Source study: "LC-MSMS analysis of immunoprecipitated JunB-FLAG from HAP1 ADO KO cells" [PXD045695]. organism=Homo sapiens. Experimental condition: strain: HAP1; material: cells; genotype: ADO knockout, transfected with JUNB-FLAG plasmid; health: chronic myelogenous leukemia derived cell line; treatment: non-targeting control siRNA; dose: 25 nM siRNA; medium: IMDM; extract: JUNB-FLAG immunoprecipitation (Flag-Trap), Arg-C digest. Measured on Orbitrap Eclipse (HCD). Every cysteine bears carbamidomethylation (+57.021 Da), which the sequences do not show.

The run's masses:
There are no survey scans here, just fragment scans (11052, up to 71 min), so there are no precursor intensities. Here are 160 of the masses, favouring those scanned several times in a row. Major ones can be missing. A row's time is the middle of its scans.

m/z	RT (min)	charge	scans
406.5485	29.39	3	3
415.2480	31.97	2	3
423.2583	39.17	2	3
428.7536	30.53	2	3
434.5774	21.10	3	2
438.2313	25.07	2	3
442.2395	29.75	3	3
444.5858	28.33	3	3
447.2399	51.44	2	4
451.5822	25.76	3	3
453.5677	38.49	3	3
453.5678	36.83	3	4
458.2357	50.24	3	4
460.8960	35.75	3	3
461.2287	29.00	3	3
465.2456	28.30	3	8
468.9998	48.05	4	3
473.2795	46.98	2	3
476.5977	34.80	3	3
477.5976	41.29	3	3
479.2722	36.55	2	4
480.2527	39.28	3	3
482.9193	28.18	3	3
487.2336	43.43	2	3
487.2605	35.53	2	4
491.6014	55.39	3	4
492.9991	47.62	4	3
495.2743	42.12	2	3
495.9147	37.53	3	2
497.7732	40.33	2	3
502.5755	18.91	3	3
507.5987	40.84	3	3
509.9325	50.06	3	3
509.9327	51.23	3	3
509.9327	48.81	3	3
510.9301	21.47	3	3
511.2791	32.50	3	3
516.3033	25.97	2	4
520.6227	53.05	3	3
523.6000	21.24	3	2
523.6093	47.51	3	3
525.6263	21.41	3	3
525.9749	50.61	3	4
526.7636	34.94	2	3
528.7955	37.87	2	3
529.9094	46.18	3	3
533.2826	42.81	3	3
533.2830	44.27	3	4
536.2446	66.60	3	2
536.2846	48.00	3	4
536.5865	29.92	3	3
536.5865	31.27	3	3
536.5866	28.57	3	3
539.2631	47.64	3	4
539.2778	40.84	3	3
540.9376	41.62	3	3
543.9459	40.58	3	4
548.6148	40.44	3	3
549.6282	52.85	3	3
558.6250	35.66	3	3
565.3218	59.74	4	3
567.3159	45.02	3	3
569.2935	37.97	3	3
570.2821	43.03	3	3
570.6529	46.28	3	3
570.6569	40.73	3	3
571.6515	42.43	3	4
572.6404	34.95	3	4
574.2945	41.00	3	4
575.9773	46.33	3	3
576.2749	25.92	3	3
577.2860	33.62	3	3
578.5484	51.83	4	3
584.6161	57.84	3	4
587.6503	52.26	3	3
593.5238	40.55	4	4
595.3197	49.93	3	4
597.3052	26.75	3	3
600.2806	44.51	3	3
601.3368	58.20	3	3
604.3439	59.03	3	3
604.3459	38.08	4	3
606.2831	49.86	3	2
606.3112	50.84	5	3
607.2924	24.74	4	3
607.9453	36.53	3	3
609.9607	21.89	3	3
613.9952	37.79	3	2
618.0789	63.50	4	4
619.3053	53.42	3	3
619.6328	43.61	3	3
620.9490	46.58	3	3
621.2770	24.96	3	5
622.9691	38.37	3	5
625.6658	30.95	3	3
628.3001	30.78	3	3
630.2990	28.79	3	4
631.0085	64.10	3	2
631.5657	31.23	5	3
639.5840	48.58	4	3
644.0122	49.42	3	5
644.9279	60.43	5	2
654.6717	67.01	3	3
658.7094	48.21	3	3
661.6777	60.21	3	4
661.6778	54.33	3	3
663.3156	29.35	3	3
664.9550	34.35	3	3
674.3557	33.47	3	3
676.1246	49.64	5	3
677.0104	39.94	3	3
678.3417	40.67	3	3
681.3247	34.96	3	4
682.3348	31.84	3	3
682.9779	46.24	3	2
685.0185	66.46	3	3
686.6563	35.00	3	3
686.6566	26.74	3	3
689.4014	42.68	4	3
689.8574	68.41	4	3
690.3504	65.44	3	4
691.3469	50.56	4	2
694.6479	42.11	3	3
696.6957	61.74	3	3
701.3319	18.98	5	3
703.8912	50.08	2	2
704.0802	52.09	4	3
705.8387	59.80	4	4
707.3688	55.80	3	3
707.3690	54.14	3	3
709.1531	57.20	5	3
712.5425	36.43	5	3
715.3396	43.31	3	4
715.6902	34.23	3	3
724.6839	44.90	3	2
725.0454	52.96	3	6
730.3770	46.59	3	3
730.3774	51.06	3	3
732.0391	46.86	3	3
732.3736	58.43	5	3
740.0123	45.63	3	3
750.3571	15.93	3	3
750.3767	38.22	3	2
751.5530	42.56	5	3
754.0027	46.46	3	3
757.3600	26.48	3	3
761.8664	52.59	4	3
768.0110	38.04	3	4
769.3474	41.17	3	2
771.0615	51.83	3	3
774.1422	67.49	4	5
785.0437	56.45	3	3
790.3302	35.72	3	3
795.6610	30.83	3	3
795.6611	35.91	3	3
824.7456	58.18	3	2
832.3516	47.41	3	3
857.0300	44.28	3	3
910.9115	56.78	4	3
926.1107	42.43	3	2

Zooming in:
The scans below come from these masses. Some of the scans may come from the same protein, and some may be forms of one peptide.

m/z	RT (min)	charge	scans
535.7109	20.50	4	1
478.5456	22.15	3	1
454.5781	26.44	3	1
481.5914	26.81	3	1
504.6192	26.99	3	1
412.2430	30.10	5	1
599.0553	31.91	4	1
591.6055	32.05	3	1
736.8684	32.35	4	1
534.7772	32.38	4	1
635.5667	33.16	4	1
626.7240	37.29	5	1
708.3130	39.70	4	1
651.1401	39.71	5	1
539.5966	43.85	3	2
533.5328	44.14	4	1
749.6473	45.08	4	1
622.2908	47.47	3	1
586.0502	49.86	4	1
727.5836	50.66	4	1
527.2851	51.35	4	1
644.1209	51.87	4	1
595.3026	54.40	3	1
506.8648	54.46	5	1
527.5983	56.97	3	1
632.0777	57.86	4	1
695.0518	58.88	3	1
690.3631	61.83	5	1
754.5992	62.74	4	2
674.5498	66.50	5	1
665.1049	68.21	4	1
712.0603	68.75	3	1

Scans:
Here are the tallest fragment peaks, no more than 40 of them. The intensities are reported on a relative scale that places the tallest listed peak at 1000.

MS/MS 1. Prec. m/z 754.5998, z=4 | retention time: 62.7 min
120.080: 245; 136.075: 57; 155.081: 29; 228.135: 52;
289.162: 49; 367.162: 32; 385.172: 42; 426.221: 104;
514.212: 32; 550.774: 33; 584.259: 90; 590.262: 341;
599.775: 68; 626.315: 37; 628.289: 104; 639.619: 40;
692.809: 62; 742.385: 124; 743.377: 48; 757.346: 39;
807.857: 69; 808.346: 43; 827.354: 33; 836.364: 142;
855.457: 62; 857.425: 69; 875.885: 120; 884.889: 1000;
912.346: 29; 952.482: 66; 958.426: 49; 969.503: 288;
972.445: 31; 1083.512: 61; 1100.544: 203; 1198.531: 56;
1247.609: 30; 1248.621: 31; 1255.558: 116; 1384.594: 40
Putative peptide: FPVPDSVLNMFPGTEEGPEDDSTKHGGR, 99%
Source protein: U6 snRNA phosphodiesterase 1 (USB1, Q9BQ65)
Peaks accounted for:
ion	m/z
y17(2+)	884.889
y17(3+)	590.262
b9	969.503
F immonium	120.080
b10	1100.544
y16(2+)	836.364
b7	742.385
y17-H2O(2+)	875.885
y12	1255.558
y4	426.221
y12(2+)	628.289
y15(2+)	807.857
y8	857.425
y11(2+)	599.775
b9-NH3	952.482
y13(2+)	692.809
b8	855.457
b10-NH3	1083.512
y11	1198.531
internal-LN	228.135
y18(2+)	958.426
y3	289.162
internal-PGTE	385.172
y13	1384.594
internal-PDSVLN	626.315
y16-H2O(2+)	827.354
internal-PGTEE	514.212
y9	972.445
b11+i	1248.621
b11	1247.609
internal-PG	155.081

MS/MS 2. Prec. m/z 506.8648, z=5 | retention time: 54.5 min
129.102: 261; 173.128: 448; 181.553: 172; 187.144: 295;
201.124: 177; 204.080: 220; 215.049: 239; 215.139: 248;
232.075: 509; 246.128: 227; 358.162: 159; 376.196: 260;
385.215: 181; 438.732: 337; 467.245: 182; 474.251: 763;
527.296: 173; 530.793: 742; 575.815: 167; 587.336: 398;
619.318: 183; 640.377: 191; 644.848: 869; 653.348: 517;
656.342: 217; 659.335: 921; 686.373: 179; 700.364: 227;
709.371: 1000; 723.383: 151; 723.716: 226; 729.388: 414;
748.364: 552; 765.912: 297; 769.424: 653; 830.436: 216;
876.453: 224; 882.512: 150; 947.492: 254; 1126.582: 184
Putative peptide: ACLERIQELEDLLAKEKDNSR, 99%
Source protein: Lamin-B1 (LMNB1, P20700)
Peaks accounted for:
ion	m/z
y12(2+)	709.371
y11(2+)	644.848
y8(2+)	474.251
y9(2+)	530.793
y6	748.364
b2	232.075
y18(3+)	729.388
y10(2+)	587.336
y7(2+)	438.732
y13(2+)	765.912
y3	376.196
y8	947.492
y12-H2O(2+)	700.364
y7	876.453
a2	204.080
y14(2+)	830.436
y5	619.318
y17(3+)	686.373
internal-ERIQ	527.296
internal-LED	358.162

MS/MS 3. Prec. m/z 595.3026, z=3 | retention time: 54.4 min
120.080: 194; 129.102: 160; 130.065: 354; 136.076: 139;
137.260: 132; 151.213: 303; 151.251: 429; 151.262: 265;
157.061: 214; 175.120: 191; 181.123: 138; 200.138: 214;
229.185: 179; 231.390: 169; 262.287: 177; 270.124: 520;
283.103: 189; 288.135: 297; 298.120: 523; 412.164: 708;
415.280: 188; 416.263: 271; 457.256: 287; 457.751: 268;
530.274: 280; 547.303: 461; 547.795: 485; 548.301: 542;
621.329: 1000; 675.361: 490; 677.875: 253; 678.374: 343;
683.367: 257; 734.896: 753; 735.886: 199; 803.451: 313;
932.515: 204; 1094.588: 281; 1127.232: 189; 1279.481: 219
Putative peptide: EWNLFYQKQMQLR, 99%
Source protein: ATP-dependent DNA helicase Q5 (RECQL5, O94762)
Peaks accounted for:
ion	m/z
y9(2+)	621.329
y11(2+)	734.896
b3-H2O	412.164
y8(2+)+i	548.301
b2-H2O	298.120
y5	675.361
y8(2+)	547.795
y4	547.303
y10(2+)+i	678.374
y6	803.451
a2	288.135
y8	1094.588
y4-NH3	530.274
y3	416.263
y7-NH3(2+)	457.751
y10(2+)	677.875
F immonium	120.080
y1	175.120
Y immonium	136.076

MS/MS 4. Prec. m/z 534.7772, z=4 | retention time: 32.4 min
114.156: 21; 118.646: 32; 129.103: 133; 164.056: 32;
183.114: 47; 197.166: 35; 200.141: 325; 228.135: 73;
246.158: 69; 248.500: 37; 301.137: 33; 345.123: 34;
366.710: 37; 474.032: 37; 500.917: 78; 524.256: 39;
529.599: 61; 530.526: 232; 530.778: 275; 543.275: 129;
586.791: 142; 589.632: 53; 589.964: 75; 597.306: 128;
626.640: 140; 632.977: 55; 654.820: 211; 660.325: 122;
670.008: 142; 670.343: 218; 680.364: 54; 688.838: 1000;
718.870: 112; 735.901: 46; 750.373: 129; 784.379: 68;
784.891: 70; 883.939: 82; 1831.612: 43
Putative peptide: KLQAQMKDYQRELEEAR, 90%
Source protein: Myosin-10 (MYH10, P35580)
Peaks accounted for:
ion	m/z
precursor-NH3(4+)+i	530.778
precursor-NH3(4+)	530.526
y16(3+)+i	670.343
y10(2+)	654.820
y16(3+)	670.008
y9(2+)	597.306
y11(2+)	718.870
y14(2+)	883.939
y14(3+)+i	589.964
y2	246.158
y12(2+)	784.379
y14(3+)	589.632

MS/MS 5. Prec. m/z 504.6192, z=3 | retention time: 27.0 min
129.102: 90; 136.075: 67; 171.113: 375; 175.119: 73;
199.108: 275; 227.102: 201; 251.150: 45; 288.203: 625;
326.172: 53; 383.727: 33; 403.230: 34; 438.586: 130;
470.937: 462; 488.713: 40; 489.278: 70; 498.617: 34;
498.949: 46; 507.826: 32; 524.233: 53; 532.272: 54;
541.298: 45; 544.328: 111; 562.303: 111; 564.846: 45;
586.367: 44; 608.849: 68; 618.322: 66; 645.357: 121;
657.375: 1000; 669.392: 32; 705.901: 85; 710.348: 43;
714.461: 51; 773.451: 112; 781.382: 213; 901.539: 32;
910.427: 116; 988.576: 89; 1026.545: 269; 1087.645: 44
Putative peptide: TPPEVSKKLEDIR, 99%
Source protein: Splicing factor 3B subunit 3 (SF3B3, Q15393)
Peaks accounted for:
ion	m/z
y11(2+)	657.375
y2	288.203
y12(3+)	470.937
a2	171.113
b2	199.108
internal-PE	227.102
y11(3+)	438.586
y5	645.357
y6	773.451
y9(2+)	544.328
y8	988.576
y12(2+)	705.901
y1	175.119
y10(2+)	608.849
y4	532.272
internal-PEV	326.172
precursor-H2O(3+)+i	498.949
internal-PEVSK	541.298
y9	1087.645
precursor-H2O(3+)	498.617
y3	403.230
y7	901.539
internal-PEVSKK	669.392

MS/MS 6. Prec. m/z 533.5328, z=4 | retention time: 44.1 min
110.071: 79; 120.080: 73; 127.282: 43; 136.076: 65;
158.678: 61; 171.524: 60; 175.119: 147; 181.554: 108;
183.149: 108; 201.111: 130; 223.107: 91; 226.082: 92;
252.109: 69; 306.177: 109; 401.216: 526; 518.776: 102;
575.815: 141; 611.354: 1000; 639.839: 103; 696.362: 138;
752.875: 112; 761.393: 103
Putative peptide: HNAAMKALQALQNEPIPER, 90%
Source protein: Double-stranded RNA-binding protein Staufen homolog 2 (STAU2, Q9NUL3)
Peaks accounted for:
ion	m/z
y5	611.354
y3	401.216
y1	175.119
b13(2+)	696.362
y3(2+)	201.111
y5(2+)	306.177
b10(2+)	518.776
H immonium	110.071
b2	252.109

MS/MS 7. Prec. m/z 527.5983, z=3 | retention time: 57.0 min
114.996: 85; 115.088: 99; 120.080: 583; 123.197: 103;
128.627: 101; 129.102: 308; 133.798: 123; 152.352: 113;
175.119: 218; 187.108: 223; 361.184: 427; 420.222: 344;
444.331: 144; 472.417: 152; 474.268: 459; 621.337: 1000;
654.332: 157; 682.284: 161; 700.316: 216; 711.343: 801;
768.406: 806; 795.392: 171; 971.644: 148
Putative peptide: QQQNSNIFFLADR, 90%
Source protein: ASNSD1 upstream open reading frame protein (ASDURF, L0R819)
Peaks accounted for:
ion	m/z
y5	621.337
y6	768.406
F immonium	120.080
y4	474.268
y3	361.184
y1	175.119

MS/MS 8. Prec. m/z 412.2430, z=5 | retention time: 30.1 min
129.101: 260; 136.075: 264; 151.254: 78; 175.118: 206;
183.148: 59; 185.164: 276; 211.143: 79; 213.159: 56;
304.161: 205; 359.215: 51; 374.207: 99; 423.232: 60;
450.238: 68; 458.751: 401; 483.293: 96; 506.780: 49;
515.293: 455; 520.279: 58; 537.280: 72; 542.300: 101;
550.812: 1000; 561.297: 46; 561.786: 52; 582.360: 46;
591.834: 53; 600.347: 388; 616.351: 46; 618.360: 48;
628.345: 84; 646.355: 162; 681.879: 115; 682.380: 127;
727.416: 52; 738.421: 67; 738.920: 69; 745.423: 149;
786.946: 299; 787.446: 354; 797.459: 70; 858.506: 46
Putative peptide: IVGSKPLYVALAQRKEER, 99%
Source protein: Polyadenylate-binding protein 4 (PABPC4, Q13310)
Peaks accounted for:
ion	m/z
y9(2+)	550.812
y8(2+)	515.293
y7(2+)	458.751
y10(2+)	600.347
y13(2+)+i	787.446
y13(2+)	786.946
a2	185.164
Y immonium	136.075
y1	175.118
y2	304.161
y11(2+)+i	682.380
y11(2+)	681.879
y9-NH3(2+)	542.300
internal-PLY	374.207
internal-PL	211.143
y12(2+)+i	738.920
y7-NH3(2+)	450.238
y12(2+)	738.421
y6(2+)	423.232
internal-PL-CO	183.148
b2	213.159
y10-NH3(2+)	591.834
y8-NH3(2+)	506.780
b8	858.506
b6	582.360
y4	561.297

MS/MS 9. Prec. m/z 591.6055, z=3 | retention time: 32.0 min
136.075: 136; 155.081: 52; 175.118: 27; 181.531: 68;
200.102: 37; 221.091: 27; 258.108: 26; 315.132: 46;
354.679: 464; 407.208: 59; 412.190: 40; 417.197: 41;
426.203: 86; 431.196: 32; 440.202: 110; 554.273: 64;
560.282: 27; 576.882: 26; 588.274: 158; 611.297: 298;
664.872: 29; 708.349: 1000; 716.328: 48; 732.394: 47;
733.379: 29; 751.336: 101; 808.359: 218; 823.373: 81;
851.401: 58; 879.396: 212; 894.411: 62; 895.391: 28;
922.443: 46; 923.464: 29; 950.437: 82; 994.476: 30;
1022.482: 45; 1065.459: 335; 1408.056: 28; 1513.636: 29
Putative peptide: SSRQEYGAADPGFTMR, 99%
Source protein: Leucine-rich repeat and calponin homology domain-containing protein 2 (LRCH2, Q5VUJ6)
Peaks accounted for:
ion	m/z
y6	708.349
y6(2+)	354.679
b10	1065.459
y5	611.297
b7	808.359
b8	879.396
b5	588.274
Y immonium	136.075
b8(2+)	440.202
b6	751.336
b9	950.437
y7	823.373
y4	554.273
y8	894.411
y3	407.208
a8	851.401
internal-PG	155.081
a9	922.443
internal-GAAD	315.132
y10	1022.482
y7(2+)	412.190
internal-GAA	200.102
b8-H2O(2+)	431.196
internal-YG	221.091
y1	175.118
a5	560.282
internal-QE	258.108

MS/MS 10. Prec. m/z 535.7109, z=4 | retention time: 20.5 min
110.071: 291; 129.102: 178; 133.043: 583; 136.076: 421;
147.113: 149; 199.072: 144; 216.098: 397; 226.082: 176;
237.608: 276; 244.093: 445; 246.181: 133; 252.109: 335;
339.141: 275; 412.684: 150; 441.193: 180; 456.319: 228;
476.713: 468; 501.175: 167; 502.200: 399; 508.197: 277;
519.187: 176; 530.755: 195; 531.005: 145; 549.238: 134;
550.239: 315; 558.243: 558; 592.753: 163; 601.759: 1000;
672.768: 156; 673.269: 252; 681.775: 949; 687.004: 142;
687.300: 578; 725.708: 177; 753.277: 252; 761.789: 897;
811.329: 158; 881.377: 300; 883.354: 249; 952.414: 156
Putative peptide: NEMGSVCCSYAGHHTNCR, 99%
Source protein: Reversion-inducing cysteine-rich protein with Kazal motifs (RECK, O95980)
Peaks accounted for:
ion	m/z
y10(2+)	601.759
y11(2+)	681.775
y12(2+)	761.789
C(cam) immonium	133.043
y5	687.300
y9(2+)	558.243
y8(2+)	476.713
b2	244.093
Y immonium	136.076
a2	216.098
y4	550.239
y7	881.377
H immonium	110.071
y12(3+)	508.197
y11-NH3(2+)	673.269
y12-NH3(2+)	753.277
y15(2+)	883.354
y7(2+)	441.193
b5	519.187
b2-H2O	226.082
b5-H2O	501.175
y10-H2O(2+)	592.753
y13(2+)	811.329
y8	952.414
y11-H2O(2+)	672.768
y6(2+)	412.684
y9-H2O(2+)	549.238

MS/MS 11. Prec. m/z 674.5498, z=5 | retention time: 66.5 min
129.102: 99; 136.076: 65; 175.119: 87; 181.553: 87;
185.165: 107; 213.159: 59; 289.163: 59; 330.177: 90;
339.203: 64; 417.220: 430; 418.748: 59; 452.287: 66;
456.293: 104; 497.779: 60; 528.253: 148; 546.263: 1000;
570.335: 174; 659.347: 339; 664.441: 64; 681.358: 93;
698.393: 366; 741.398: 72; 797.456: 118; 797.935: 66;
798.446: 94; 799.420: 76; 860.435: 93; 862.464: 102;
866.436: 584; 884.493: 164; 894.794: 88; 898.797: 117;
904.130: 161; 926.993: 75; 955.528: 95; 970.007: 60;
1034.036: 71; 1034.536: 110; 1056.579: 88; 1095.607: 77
Putative peptide: LSTHELTSLLEKELEQSQKEASDLLEQNR, 90%
Source protein: Myosin phosphatase Rho-interacting protein (MPRIP, Q6WCQ1)
Peaks accounted for:
ion	m/z
y4	546.263
b23(3+)	866.436
y3	417.220
y5	659.347
b24(3+)	904.130
y4-H2O	528.253
b18(2+)+i	1034.536
b15(2+)	862.464
b6	681.358
y5(2+)	330.177
y1	175.119
b10	1095.607
b13(2+)	741.398
b18(2+)	1034.036
b14(2+)	797.935
b17(2+)	970.007
y2	289.163
Further peaks fit a co-eluting peptide: VLPQLISTITASVQNPALR (3+), giving b2 213.159, y4 456.293, y5 570.335, b6 664.441, y6 698.393, y8 884.493, y9 955.528, y10 1056.579

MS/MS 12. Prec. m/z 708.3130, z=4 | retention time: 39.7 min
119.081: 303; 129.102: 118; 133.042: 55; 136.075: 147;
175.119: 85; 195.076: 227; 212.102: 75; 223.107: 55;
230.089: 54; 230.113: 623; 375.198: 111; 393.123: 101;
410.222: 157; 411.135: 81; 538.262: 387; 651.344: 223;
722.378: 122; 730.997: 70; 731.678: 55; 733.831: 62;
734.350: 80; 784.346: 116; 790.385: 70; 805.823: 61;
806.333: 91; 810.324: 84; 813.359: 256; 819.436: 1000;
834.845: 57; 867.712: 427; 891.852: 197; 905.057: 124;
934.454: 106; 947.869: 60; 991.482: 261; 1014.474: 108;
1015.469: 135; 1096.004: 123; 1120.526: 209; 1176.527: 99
Putative peptide: TQYSCYCCKLSMKEGDPAIYAER, 99%
Source protein: Testin (TES, Q9UGI8)
Peaks accounted for:
ion	m/z
y7	819.436
b2	230.113
y21(3+)	867.712
y4	538.262
y9	991.482
y20(3+)	813.359
y5	651.344
y10	1120.526
y7(2+)	410.222
Y immonium	136.075
y18(2+)	1096.004
y6	722.378
y19(3+)	784.346
y3	375.198
y17(2+)	1014.474
y8	934.454
internal-YSC-H2O	393.123
y1	175.119
internal-YSC	411.135
b2-H2O	212.102
y18(3+)	730.997
y14(2+)	790.385
C(cam) immonium	133.042

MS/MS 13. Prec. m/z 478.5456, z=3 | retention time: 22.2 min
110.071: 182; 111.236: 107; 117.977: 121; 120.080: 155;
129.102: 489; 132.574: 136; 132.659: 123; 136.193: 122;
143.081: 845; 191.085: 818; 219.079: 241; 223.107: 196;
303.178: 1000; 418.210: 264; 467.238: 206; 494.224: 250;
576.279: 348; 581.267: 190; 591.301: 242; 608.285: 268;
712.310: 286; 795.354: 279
Putative peptide: SMVEKM(ox)MYDQR, 95%
Source protein: Nuclear migration protein nudC (NUDC, Q9Y266)
Peaks accounted for:
ion	m/z
y2	303.178
a2	191.085
y9-CH4SO(2+)	576.279
y5	712.310
y9(2+)	608.285
y3	418.210
y7(2+)	494.224
b2	219.079
y4	581.267

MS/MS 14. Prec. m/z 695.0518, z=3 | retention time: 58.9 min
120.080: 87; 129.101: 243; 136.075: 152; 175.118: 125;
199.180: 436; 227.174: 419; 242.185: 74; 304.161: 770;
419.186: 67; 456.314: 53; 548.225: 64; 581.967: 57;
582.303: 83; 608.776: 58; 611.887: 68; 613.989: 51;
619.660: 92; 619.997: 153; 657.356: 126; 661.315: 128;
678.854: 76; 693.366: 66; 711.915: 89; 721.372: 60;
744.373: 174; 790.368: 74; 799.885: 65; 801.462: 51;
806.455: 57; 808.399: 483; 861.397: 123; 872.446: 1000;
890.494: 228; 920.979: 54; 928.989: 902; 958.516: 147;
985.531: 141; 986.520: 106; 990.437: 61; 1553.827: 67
Putative peptide: LLIKQVRELEAELEDER, 99%
Source protein: Myosin-10 (MYH10, P35580)
Peaks accounted for:
ion	m/z
y14(2+)	872.446
y15(2+)	928.989
y2	304.161
y13(2+)	808.399
a2	199.180
b2	227.174
b15(2+)	890.494
y12(2+)	744.373
y15(3+)+i	619.997
y16(2+)	985.531
y5	661.315
y16(3+)	657.356
y1	175.118
y7	861.397
y15(3+)	619.660
b12(2+)	711.915
y14(3+)+i	582.303
internal-IK	242.185
y6	790.368
b10(2+)	611.887
y3	419.186
y13-NH3(2+)	799.885
y4	548.225
y8	990.437
y14(3+)	581.967

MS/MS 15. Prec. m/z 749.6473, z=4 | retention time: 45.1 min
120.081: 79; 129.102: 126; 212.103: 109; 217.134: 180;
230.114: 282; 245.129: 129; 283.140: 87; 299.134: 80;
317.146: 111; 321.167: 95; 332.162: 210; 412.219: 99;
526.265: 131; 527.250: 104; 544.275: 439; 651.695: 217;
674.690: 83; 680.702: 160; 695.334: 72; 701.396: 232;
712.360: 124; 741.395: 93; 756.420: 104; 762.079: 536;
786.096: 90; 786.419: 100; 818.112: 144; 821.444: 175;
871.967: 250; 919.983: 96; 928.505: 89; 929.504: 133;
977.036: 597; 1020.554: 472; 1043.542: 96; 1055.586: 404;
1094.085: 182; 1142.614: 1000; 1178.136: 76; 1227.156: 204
Putative peptide: TQSLNPAPFSPLTAQQMKPEKPSTLQR, 99%
Source protein: Afadin (AFDN, P55196)
Peaks accounted for:
ion	m/z
y20(2+)	1142.614
y17(2+)	977.036
y20(3+)	762.079
y18(2+)	1020.554
b5	544.275
y9	1055.586
b2	230.114
y15(2+)	871.967
y6	701.396
y17(3+)	651.695
internal-PFS	332.162
y19(2+)	1094.085
internal-PF-CO	217.134
y14(2+)	821.444
y18(3+)	680.702
y22(3+)	818.112
b5-H2O	526.265
internal-PF	245.129
b7	712.360
b3	317.146
b2-H2O	212.103
b5-NH3	527.250
b4-H2O	412.219
y16(2+)	928.505
internal-NPA	283.140
b3-H2O	299.134
F immonium	120.081
y21(2+)	1178.136
b7-NH3	695.334

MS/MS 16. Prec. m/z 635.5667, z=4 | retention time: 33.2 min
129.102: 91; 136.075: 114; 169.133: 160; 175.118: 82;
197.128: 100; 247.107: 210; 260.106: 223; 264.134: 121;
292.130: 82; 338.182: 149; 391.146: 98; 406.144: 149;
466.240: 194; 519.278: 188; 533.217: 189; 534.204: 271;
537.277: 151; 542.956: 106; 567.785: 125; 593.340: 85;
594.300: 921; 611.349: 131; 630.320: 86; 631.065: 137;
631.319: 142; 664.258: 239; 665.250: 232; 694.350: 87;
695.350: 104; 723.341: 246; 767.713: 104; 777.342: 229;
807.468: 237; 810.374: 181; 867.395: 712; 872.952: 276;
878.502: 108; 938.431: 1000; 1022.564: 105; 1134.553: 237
Putative peptide: QYMQMLPKEKQPVAGSEGAQYR, 99%
Source protein: Testin (TES, Q9UGI8)
Peaks accounted for:
ion	m/z
y9	938.431
y5	594.300
y8	867.395
y16(2+)	872.952
b4-NH3	534.204
y6	723.341
b5-H2O	664.258
y11	1134.553
b6-H2O	777.342
internal-MQ	260.106
y3	466.240
b4-H2O	533.217
y7	810.374
internal-PV-CO	169.133
y4	537.277
y2	338.182
b3-NH3	406.144
precursor-H2O(4+)+i	631.319
precursor-H2O(4+)	631.065
internal-PKEKQ	611.349
y11(2+)	567.785
a2	264.134
Y immonium	136.075
internal-PV	197.128
internal-MQM	391.146
b11-H2O(2+)	694.350
b10-H2O(2+)	630.320
y1	175.118
b2	292.130

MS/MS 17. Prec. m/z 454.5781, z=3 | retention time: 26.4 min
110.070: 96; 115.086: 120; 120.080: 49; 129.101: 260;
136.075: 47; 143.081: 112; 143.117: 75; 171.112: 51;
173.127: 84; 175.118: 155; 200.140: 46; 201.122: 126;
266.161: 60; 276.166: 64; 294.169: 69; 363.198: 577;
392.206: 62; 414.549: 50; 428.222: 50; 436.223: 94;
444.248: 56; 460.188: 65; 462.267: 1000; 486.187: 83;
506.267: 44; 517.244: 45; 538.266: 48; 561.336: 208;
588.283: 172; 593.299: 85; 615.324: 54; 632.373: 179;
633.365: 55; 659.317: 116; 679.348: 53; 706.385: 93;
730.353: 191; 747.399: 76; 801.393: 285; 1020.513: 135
Putative peptide: AAAKCLDAVVSTR, 99%
Source protein: Cullin-associated NEDD8-dissociated protein 1 (CAND1, Q86VP6)
Peaks accounted for:
ion	m/z
y4	462.267
y3	363.198
b8	801.393
y5	561.336
b7	730.353
y6	632.373
y1	175.118
y9	1020.513
a2	115.086
b2	143.081
y7	747.399
internal-AV-CO	143.117
internal-CLDA	460.188
y2	276.166
b6	615.324
internal-AV	171.112
internal-AK	200.140
internal-KCLD	517.244

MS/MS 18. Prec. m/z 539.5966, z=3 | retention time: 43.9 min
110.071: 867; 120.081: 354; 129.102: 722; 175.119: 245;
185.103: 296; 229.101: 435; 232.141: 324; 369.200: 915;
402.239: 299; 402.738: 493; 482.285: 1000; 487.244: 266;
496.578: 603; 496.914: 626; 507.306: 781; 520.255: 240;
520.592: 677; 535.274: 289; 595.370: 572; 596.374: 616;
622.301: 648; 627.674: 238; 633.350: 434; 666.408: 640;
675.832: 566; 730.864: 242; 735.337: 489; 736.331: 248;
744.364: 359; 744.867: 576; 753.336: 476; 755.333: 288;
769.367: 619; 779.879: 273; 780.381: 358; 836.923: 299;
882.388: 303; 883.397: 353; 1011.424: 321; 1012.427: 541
Putative peptide: KEYENALFSCISR, 90%
Source protein: Reversion-inducing cysteine-rich protein with Kazal motifs (RECK, O95980)
Peaks accounted for:
ion	m/z
y5	622.301
y6	769.367
b6	735.337
F immonium	120.081
y4	535.274
y12-NH3(2+)	736.331
y1	175.119

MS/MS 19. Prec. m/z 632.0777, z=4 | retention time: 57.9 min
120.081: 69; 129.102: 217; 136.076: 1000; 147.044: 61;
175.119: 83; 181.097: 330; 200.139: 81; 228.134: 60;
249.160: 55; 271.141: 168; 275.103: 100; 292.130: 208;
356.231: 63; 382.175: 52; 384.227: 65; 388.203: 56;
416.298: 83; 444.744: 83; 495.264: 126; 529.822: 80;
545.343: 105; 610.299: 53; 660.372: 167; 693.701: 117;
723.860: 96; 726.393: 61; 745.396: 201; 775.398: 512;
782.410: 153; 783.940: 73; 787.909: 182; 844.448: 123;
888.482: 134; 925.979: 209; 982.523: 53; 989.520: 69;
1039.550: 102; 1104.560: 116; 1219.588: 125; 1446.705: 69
Putative peptide: YQGVNLYIKNLDDTIDDEKLR, 99%
Source protein: Polyadenylate-binding protein 4 (PABPC4, Q13310)
Peaks accounted for:
ion	m/z
Y immonium	136.076
y6	775.398
y15(2+)	925.979
b2	292.130
y19(3+)	745.396
y13(2+)	787.909
internal-GVN	271.141
y5	660.372
y7	888.482
y8(2+)	495.264
y10	1219.588
y14(2+)	844.448
y9	1104.560
y4	545.343
y17(2+)	1039.550
b2-NH3	275.103
y12(2+)	723.860
y3	416.298
y1	175.119
y7(2+)	444.744
y3-NH3(2+)	200.139
y8	989.520
y12	1446.705
internal-GVNL	384.227
internal-IKN	356.231
y18(3+)	726.393
internal-NL	228.134
y6(2+)	388.203
y10(2+)	610.299
y16(2+)	982.523

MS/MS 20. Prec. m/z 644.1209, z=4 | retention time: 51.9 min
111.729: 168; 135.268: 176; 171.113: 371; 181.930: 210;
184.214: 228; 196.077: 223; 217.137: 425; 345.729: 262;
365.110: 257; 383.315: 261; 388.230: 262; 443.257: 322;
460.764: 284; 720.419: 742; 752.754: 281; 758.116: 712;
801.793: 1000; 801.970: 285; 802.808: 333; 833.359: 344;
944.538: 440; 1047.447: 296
Putative peptide: AVMISAIEKQKLVYILNRDAAAR, 60%
Source protein: Splicing factor 3B subunit 3 (SF3B3, Q15393), if the peptide is right
Peaks accounted for:
ion	m/z
y21(3+)	801.793
y19(3+)	720.419
y20(3+)	758.116
y16(2+)	944.538
b2	171.113
y4	388.230

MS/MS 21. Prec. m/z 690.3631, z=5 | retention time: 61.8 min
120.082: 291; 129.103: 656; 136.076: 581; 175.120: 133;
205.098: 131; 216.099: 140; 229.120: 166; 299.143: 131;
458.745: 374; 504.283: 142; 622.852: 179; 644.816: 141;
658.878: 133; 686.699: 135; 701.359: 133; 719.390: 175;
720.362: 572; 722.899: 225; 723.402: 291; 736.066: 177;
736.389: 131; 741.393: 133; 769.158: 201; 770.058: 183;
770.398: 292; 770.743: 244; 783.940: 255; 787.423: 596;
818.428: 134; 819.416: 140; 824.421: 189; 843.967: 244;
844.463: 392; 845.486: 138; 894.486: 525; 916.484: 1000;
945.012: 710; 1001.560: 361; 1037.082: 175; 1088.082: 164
Putative peptide: VKSLQADTTNTDTALTTLEEALAEKERTIER, 90%
Source protein: ELKS/Rab6-interacting/CAST family member 1 (ERC1, Q8IUD2)
Peaks accounted for:
ion	m/z
y16(2+)	945.012
y13(2+)	787.423
y15(2+)	894.486
y14(2+)+i	844.463
y17(2+)	1001.560
y12(2+)+i	723.402
y14(2+)	843.967
y12(2+)	722.899
y10(2+)	622.852
y18(2+)	1037.082
y1	175.120

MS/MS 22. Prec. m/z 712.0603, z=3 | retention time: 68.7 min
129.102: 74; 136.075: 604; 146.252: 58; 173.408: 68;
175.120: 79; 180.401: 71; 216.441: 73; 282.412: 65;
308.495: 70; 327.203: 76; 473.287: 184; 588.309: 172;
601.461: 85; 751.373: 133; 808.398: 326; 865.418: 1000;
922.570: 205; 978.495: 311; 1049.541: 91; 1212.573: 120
Putative peptide: VGVAVVNGLLYAIGGYDGQLR, 99%
Source protein: Kelch-like protein 18 (KLHL18, O94889)
Peaks accounted for:
ion	m/z
y8	865.418
Y immonium	136.075
y7	808.398
y9	978.495
b10	922.570
y4	473.287
y5	588.309
y6	751.373
y10	1049.541
y1	175.120
b4	327.203
a2	129.102

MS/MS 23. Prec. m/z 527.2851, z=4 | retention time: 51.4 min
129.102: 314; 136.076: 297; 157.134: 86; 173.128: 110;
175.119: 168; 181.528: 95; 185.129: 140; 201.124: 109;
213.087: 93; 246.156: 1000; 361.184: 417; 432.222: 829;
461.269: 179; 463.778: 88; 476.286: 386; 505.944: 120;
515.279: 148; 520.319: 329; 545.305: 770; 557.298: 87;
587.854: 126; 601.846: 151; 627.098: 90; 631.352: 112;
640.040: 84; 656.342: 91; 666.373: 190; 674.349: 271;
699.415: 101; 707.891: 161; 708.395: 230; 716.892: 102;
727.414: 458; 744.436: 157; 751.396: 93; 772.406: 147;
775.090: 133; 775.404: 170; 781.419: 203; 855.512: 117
Putative peptide: GRELTGLKALYETELADAR, 99%
Source protein: Lamin-B1 (LMNB1, P20700)
Peaks accounted for:
ion	m/z
y2	246.156
y4	432.222
y5	545.305
b7	727.414
y3	361.184
internal-KALY	476.286
b10(2+)	520.319
Y immonium	136.076
y6	674.349
b13-H2O(2+)+i	708.395
b14(2+)	781.419
b12(2+)	666.373
y7	775.404
y1	175.119
b13-H2O(2+)	707.891
b11(2+)	601.846
b14-H2O(2+)	772.406
internal-AL	185.129
b8	855.512
b13(2+)	716.892
a7	699.415
y6-H2O	656.342
b9(2+)	463.778
b5	557.298
internal-AL-CO	157.134

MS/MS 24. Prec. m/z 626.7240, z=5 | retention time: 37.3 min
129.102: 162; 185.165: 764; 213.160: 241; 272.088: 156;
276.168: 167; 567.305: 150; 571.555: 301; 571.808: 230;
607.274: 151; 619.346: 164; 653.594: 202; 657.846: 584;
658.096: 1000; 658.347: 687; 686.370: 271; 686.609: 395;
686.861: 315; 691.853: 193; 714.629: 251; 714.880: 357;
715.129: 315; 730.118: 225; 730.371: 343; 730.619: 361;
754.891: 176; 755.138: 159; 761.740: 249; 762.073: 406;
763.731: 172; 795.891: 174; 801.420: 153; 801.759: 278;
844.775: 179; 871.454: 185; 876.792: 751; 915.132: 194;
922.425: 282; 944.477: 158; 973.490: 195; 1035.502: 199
Putative peptide: LVSSDPEINTKKINPENSKLSDLDSETR, 90%
Source protein: Nuclear migration protein nudC (NUDC, Q9Y266)
Peaks accounted for:
ion	m/z
a2	185.165
y23(3+)	876.792
y8	922.425
y21(3+)+i	801.759
b2	213.160
y9	1035.502
y17(2+)	973.490
y24(3+)	915.132
y14(2+)	795.891
y20(3+)	763.731
y2	276.168
y21(3+)	801.420
y5	607.274

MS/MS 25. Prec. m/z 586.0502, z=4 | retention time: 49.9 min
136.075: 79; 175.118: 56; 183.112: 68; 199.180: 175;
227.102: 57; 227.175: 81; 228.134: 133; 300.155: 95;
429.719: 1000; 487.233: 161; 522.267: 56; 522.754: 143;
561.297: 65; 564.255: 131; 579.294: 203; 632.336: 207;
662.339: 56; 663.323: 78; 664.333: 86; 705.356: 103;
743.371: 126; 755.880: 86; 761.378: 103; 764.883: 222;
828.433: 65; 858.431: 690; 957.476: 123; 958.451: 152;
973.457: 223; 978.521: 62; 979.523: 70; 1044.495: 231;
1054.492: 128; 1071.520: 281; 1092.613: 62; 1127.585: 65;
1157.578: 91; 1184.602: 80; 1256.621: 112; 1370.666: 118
Putative peptide: INESLRWDGILADPEAEKER, 99%
Source protein: Protein LIAT1 (LIAT1, Q6ZQX7)
Peaks accounted for:
ion	m/z
y7(2+)	429.719
y7	858.431
b9	1071.520
y9	1044.495
y8	973.457
y5	632.336
y10(2+)	579.294
internal-IL-CO	199.180
y8(2+)	487.233
y9(2+)	522.754
b2	228.134
b9-NH3	1054.492
y19(3+)	743.371
y18(3+)	705.356
y6	761.378
internal-LAD	300.155
y10	1157.578
internal-IL	227.175
b10	1184.602
y4	561.297
internal-PE	227.102
y17(3+)	662.339
y1	175.118

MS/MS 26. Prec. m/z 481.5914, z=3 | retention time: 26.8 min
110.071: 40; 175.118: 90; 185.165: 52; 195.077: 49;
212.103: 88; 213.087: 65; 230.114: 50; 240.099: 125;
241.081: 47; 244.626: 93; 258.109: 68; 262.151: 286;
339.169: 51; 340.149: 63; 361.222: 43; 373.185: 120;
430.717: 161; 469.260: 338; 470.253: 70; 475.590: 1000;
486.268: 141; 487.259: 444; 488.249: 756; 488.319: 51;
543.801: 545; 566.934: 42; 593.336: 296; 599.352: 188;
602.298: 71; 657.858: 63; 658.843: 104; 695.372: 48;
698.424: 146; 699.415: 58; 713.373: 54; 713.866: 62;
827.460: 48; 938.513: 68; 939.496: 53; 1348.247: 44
Putative peptide: QEVLIRTDPESR, 99%
Source protein: Constitutive coactivator of peroxisome proliferator-activated receptor gamma (FAM120B, Q96EK7)
Peaks accounted for:
ion	m/z
precursor-H2O(3+)	475.590
y4	488.249
y9(2+)	543.801
y8(2+)	487.259
b8-H2O(2+)	469.260
y10(2+)	593.336
y2	262.151
y7(2+)	430.717
internal-IRTD	486.268
b2-H2O	240.099
y3-H2O	373.185
y4(2+)	244.626
y1	175.118
b2	258.109
internal-DP	213.087
b3-NH3	340.149
y11(2+)	657.858
b3-H2O	339.169
a2	230.114
b2-NH3	241.081
b6-H2O(2+)	361.222

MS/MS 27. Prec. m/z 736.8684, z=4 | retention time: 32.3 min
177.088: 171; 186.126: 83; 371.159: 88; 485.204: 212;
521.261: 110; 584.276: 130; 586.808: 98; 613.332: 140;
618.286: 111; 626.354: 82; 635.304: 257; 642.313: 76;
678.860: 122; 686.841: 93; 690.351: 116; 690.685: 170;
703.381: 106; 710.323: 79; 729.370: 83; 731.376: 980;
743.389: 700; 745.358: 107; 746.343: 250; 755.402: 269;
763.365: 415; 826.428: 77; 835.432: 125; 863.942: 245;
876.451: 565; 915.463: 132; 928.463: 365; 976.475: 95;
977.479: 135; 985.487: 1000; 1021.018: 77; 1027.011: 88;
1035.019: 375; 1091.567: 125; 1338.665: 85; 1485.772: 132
Putative peptide: TGRESSLPSKEALEPSGENVIQNKESTG, 99%
Source protein: Erlin-1 (ERLIN1, O75477)
Peaks accounted for:
ion	m/z
b19(2+)	985.487
b7	731.376
b14(2+)	743.389
y8	876.451
y7	763.365
b20(2+)	1035.019
b18(2+)	928.463
y6	635.304
y7-NH3	746.343
b17(2+)	863.942
internal-PSGEN	485.204
y2	177.088
b20(3+)+i	690.685
b14	1485.772
b9	915.463
internal-PSGENV	584.276
b16(2+)	835.432
b21(2+)	1091.567
b13(2+)	678.860
b20(3+)	690.351
b6	618.286
y5	521.261
y7-H2O	745.358
a7	703.381
b11(2+)	586.808
b19-H2O(2+)	976.475
internal-EPSG	371.159
internal-PSKEAL	626.354
b16-H2O(2+)	826.428

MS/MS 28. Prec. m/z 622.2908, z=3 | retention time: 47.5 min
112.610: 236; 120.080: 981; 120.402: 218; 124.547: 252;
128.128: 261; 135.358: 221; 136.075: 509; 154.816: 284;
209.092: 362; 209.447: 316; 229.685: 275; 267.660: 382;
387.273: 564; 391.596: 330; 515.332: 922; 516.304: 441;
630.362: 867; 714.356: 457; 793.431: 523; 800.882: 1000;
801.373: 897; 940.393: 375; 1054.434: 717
Putative peptide: EPFFHGQDNYDQLVR, 90%
Source protein: Casein kinase II subunit alpha' (CSNK2A2, P19784)
Peaks accounted for:
ion	m/z
F immonium	120.080
y4	515.332
y5	630.362
b9-H2O	1054.434
y3	387.273
y6	793.431
Y immonium	136.075
b8-H2O	940.393
b2-H2O	209.092

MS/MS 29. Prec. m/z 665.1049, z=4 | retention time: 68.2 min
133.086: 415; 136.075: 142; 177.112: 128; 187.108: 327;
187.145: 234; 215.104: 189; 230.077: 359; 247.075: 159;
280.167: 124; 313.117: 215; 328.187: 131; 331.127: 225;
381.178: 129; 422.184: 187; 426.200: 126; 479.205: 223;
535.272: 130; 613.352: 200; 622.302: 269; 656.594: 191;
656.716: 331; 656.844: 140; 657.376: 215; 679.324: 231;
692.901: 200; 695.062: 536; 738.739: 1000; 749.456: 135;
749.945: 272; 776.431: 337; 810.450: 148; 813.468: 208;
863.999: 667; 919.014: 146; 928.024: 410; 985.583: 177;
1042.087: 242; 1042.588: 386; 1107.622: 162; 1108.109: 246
Putative peptide: DNTIMDLQTQLKEVLRENDLLR, 90%
Source protein: ELKS/Rab6-interacting/CAST family member 1 (ERC1, Q8IUD2)
Peaks accounted for:
ion	m/z
y18(3+)	738.739
y14(2+)	863.999
y17(3+)	695.062
y15(2+)	928.024
y17(2+)+i	1042.588
b2	230.077
y19(3+)	776.431
y16(3+)	656.716
y17(2+)	1042.087
b3	331.127
b3-H2O	313.117
y13(2+)	813.468
y11(2+)	692.901
internal-MD	247.075
y15-H2O(2+)	919.014
y12(2+)	749.456
b4-H2O	426.200

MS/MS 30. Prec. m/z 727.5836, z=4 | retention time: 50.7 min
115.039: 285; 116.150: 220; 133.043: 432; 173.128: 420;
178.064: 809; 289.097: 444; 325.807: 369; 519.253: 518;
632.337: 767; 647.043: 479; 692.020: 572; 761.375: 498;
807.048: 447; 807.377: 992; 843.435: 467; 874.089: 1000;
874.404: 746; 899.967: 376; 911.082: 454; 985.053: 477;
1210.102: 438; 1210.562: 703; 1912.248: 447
Putative peptide: CQSLTEDLEFRKSMYEEEINETR, 60%
Source protein: Lamin-B1 (LMNB1, P20700), if the peptide is right
Peaks accounted for:
ion	m/z
y19(3+)+i	807.377
y5	632.337
y4	519.253
y6	761.375
y19(3+)	807.048
b2	289.097
a1	133.043

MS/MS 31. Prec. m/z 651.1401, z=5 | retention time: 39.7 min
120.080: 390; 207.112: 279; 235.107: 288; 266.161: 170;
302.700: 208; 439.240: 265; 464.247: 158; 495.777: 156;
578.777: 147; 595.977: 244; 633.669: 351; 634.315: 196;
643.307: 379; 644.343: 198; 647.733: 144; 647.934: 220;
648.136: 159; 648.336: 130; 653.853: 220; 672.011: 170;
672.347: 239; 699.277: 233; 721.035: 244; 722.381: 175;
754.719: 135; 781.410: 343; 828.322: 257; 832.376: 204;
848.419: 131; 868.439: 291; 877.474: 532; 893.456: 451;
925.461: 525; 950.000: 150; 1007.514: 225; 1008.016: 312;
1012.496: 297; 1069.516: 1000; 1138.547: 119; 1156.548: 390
Putative peptide: HKPGIVQETTFDLGGDIHSGTALPTSKSTTR, 90%
Source protein: Afadin (AFDN, P55196)
Peaks accounted for:
ion	m/z
y8	877.474
y18(2+)	893.456
F immonium	120.080
y19(3+)	633.669
y20(2+)+i	1008.016
y8(2+)	439.240
y18(3+)	595.977
y21(3+)	721.035
y20(3+)+i	672.347
y20(2+)	1007.514
y13(2+)	653.853
precursor-NH3(5+)+i	647.934
y14(2+)	722.381
y20(3+)	672.011
b2	266.161
precursor-NH3(5+)+2i	648.136
y4	464.247
b9(2+)	495.777
y19(2+)	950.000
precursor-NH3(5+)	647.733
b16(2+)	848.419
precursor-NH3(5+)+3i	648.336

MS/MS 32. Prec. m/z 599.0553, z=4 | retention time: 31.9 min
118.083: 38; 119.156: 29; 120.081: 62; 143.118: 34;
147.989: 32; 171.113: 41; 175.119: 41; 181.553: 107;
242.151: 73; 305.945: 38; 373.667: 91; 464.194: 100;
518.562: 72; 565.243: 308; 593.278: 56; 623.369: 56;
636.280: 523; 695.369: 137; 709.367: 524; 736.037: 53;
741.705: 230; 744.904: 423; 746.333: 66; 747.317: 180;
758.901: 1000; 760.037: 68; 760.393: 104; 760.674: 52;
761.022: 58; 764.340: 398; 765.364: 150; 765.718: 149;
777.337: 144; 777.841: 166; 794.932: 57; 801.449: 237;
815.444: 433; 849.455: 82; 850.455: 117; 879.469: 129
Putative peptide: VALGREQSAREGYVLQATCER, 90%
Source protein: Myosin phosphatase Rho-interacting protein (MPRIP, Q6WCQ1)
Peaks accounted for:
ion	m/z
b14(2+)	758.901
b13(2+)	709.367
y5	636.280
b15(2+)	815.444
y6	764.340
y4	565.243
y19(3+)	741.705
y6-NH3	747.317
b16(2+)	879.469
y3	464.194
y6-H2O(2+)	373.667
internal-LQ	242.151
y6-H2O	746.333
b2	171.113
y1	175.119
a2	143.118

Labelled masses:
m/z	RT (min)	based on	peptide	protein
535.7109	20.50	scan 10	NEMGSVCCSYAGHHTNCR	RECK
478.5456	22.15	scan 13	SMVEKM(ox)MYDQR	NUDC
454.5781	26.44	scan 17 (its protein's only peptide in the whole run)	AAAKCLDAVVSTR	CAND1 (rests on one peptide)
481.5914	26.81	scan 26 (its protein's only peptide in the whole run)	QEVLIRTDPESR	FAM120B (rests on one peptide)
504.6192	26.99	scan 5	TPPEVSKKLEDIR	SF3B3
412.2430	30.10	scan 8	IVGSKPLYVALAQRKEER	PABPC4
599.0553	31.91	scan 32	VALGREQSAREGYVLQATCER	MPRIP
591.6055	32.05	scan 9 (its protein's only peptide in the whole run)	SSRQEYGAADPGFTMR	LRCH2 (rests on one peptide)
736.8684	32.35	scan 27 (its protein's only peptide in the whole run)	TGRESSLPSKEALEPSGENVIQNKESTG	ERLIN1 (rests on one peptide)
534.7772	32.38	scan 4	KLQAQMKDYQRELEEAR	MYH10
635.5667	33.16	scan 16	QYMQMLPKEKQPVAGSEGAQYR	TES
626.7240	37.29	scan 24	LVSSDPEINTKKINPENSKLSDLDSETR	NUDC
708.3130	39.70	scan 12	TQYSCYCCKLSMKEGDPAIYAER	TES
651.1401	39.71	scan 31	HKPGIVQETTFDLGGDIHSGTALPTSKSTTR	AFDN
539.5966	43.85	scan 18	KEYENALFSCISR	RECK
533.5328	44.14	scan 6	HNAAMKALQALQNEPIPER	STAU2
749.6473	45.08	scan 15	TQSLNPAPFSPLTAQQMKPEKPSTLQR	AFDN
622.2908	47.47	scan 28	EPFFHGQDNYDQLVR	CSNK2A2
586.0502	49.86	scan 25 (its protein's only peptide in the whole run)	INESLRWDGILADPEAEKER	LIAT1 (rests on one peptide)
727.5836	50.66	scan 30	CQSLTEDLEFRKSMYEEEINETR (uncertain)	LMNB1, if the peptide is right
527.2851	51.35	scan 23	GRELTGLKALYETELADAR	LMNB1
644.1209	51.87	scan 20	AVMISAIEKQKLVYILNRDAAAR (uncertain)	SF3B3, if the peptide is right
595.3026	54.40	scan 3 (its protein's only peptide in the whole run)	EWNLFYQKQMQLR	RECQL5 (rests on one peptide)
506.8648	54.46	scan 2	ACLERIQELEDLLAKEKDNSR	LMNB1
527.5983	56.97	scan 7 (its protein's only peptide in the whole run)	QQQNSNIFFLADR	ASDURF (rests on one peptide)
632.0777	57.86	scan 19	YQGVNLYIKNLDDTIDDEKLR	PABPC4
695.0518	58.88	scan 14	LLIKQVRELEAELEDER	MYH10
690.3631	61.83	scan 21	VKSLQADTTNTDTALTTLEEALAEKERTIER	ERC1
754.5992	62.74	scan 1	FPVPDSVLNMFPGTEEGPEDDSTKHGGR	USB1
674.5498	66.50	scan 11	LSTHELTSLLEKELEQSQKEASDLLEQNR	MPRIP
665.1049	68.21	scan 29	DNTIMDLQTQLKEVLRENDLLR	ERC1
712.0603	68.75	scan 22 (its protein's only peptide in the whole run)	VGVAVVNGLLYAIGGYDGQLR	KLHL18 (rests on one peptide)

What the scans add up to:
- Scans 2 and 23: 2 peptides of Lamin-B1 (LMNB1, P20700). These scans cover residues 72-90 and 316-336 of its 586 residues. Scan 30 may belong here too.
- Scans 4 and 14: 2 peptides of Myosin-10 (MYH10, P35580). These scans cover residues 1593-1609 and 1649-1665 of its 1976 residues.
- Scans 8 and 19: 2 peptides of Polyadenylate-binding protein 4 (PABPC4, Q13310). These scans cover residues 291-311 and 357-374 of its 644 residues.
- Scans 10 and 18: 2 peptides of Reversion-inducing cysteine-rich protein with Kazal motifs (RECK, O95980). These scans cover residues 132-162 of its 971 residues.
- Scans 11 and 32: 2 peptides of Myosin phosphatase Rho-interacting protein (MPRIP, Q6WCQ1). These scans cover residues 670-698 and 706-726 of its 1025 residues.
- Scans 12 and 16: 2 peptides of Testin (TES, Q9UGI8). These scans cover residues 125-146 and 232-254 of its 421 residues.
- Scans 13 and 24: 2 peptides of Nuclear migration protein nudC (NUDC, Q9Y266). These scans cover residues 257-295 of its 331 residues.
- Scans 15 and 31: 2 peptides of Afadin (AFDN, P55196). These scans cover residues 524-554 and 1446-1472 of its 1824 residues.
- Scans 21 and 29: 2 peptides of ELKS/Rab6-interacting/CAST family member 1 (ERC1, Q8IUD2). These scans cover residues 148-169 and 601-631 of its 1116 residues.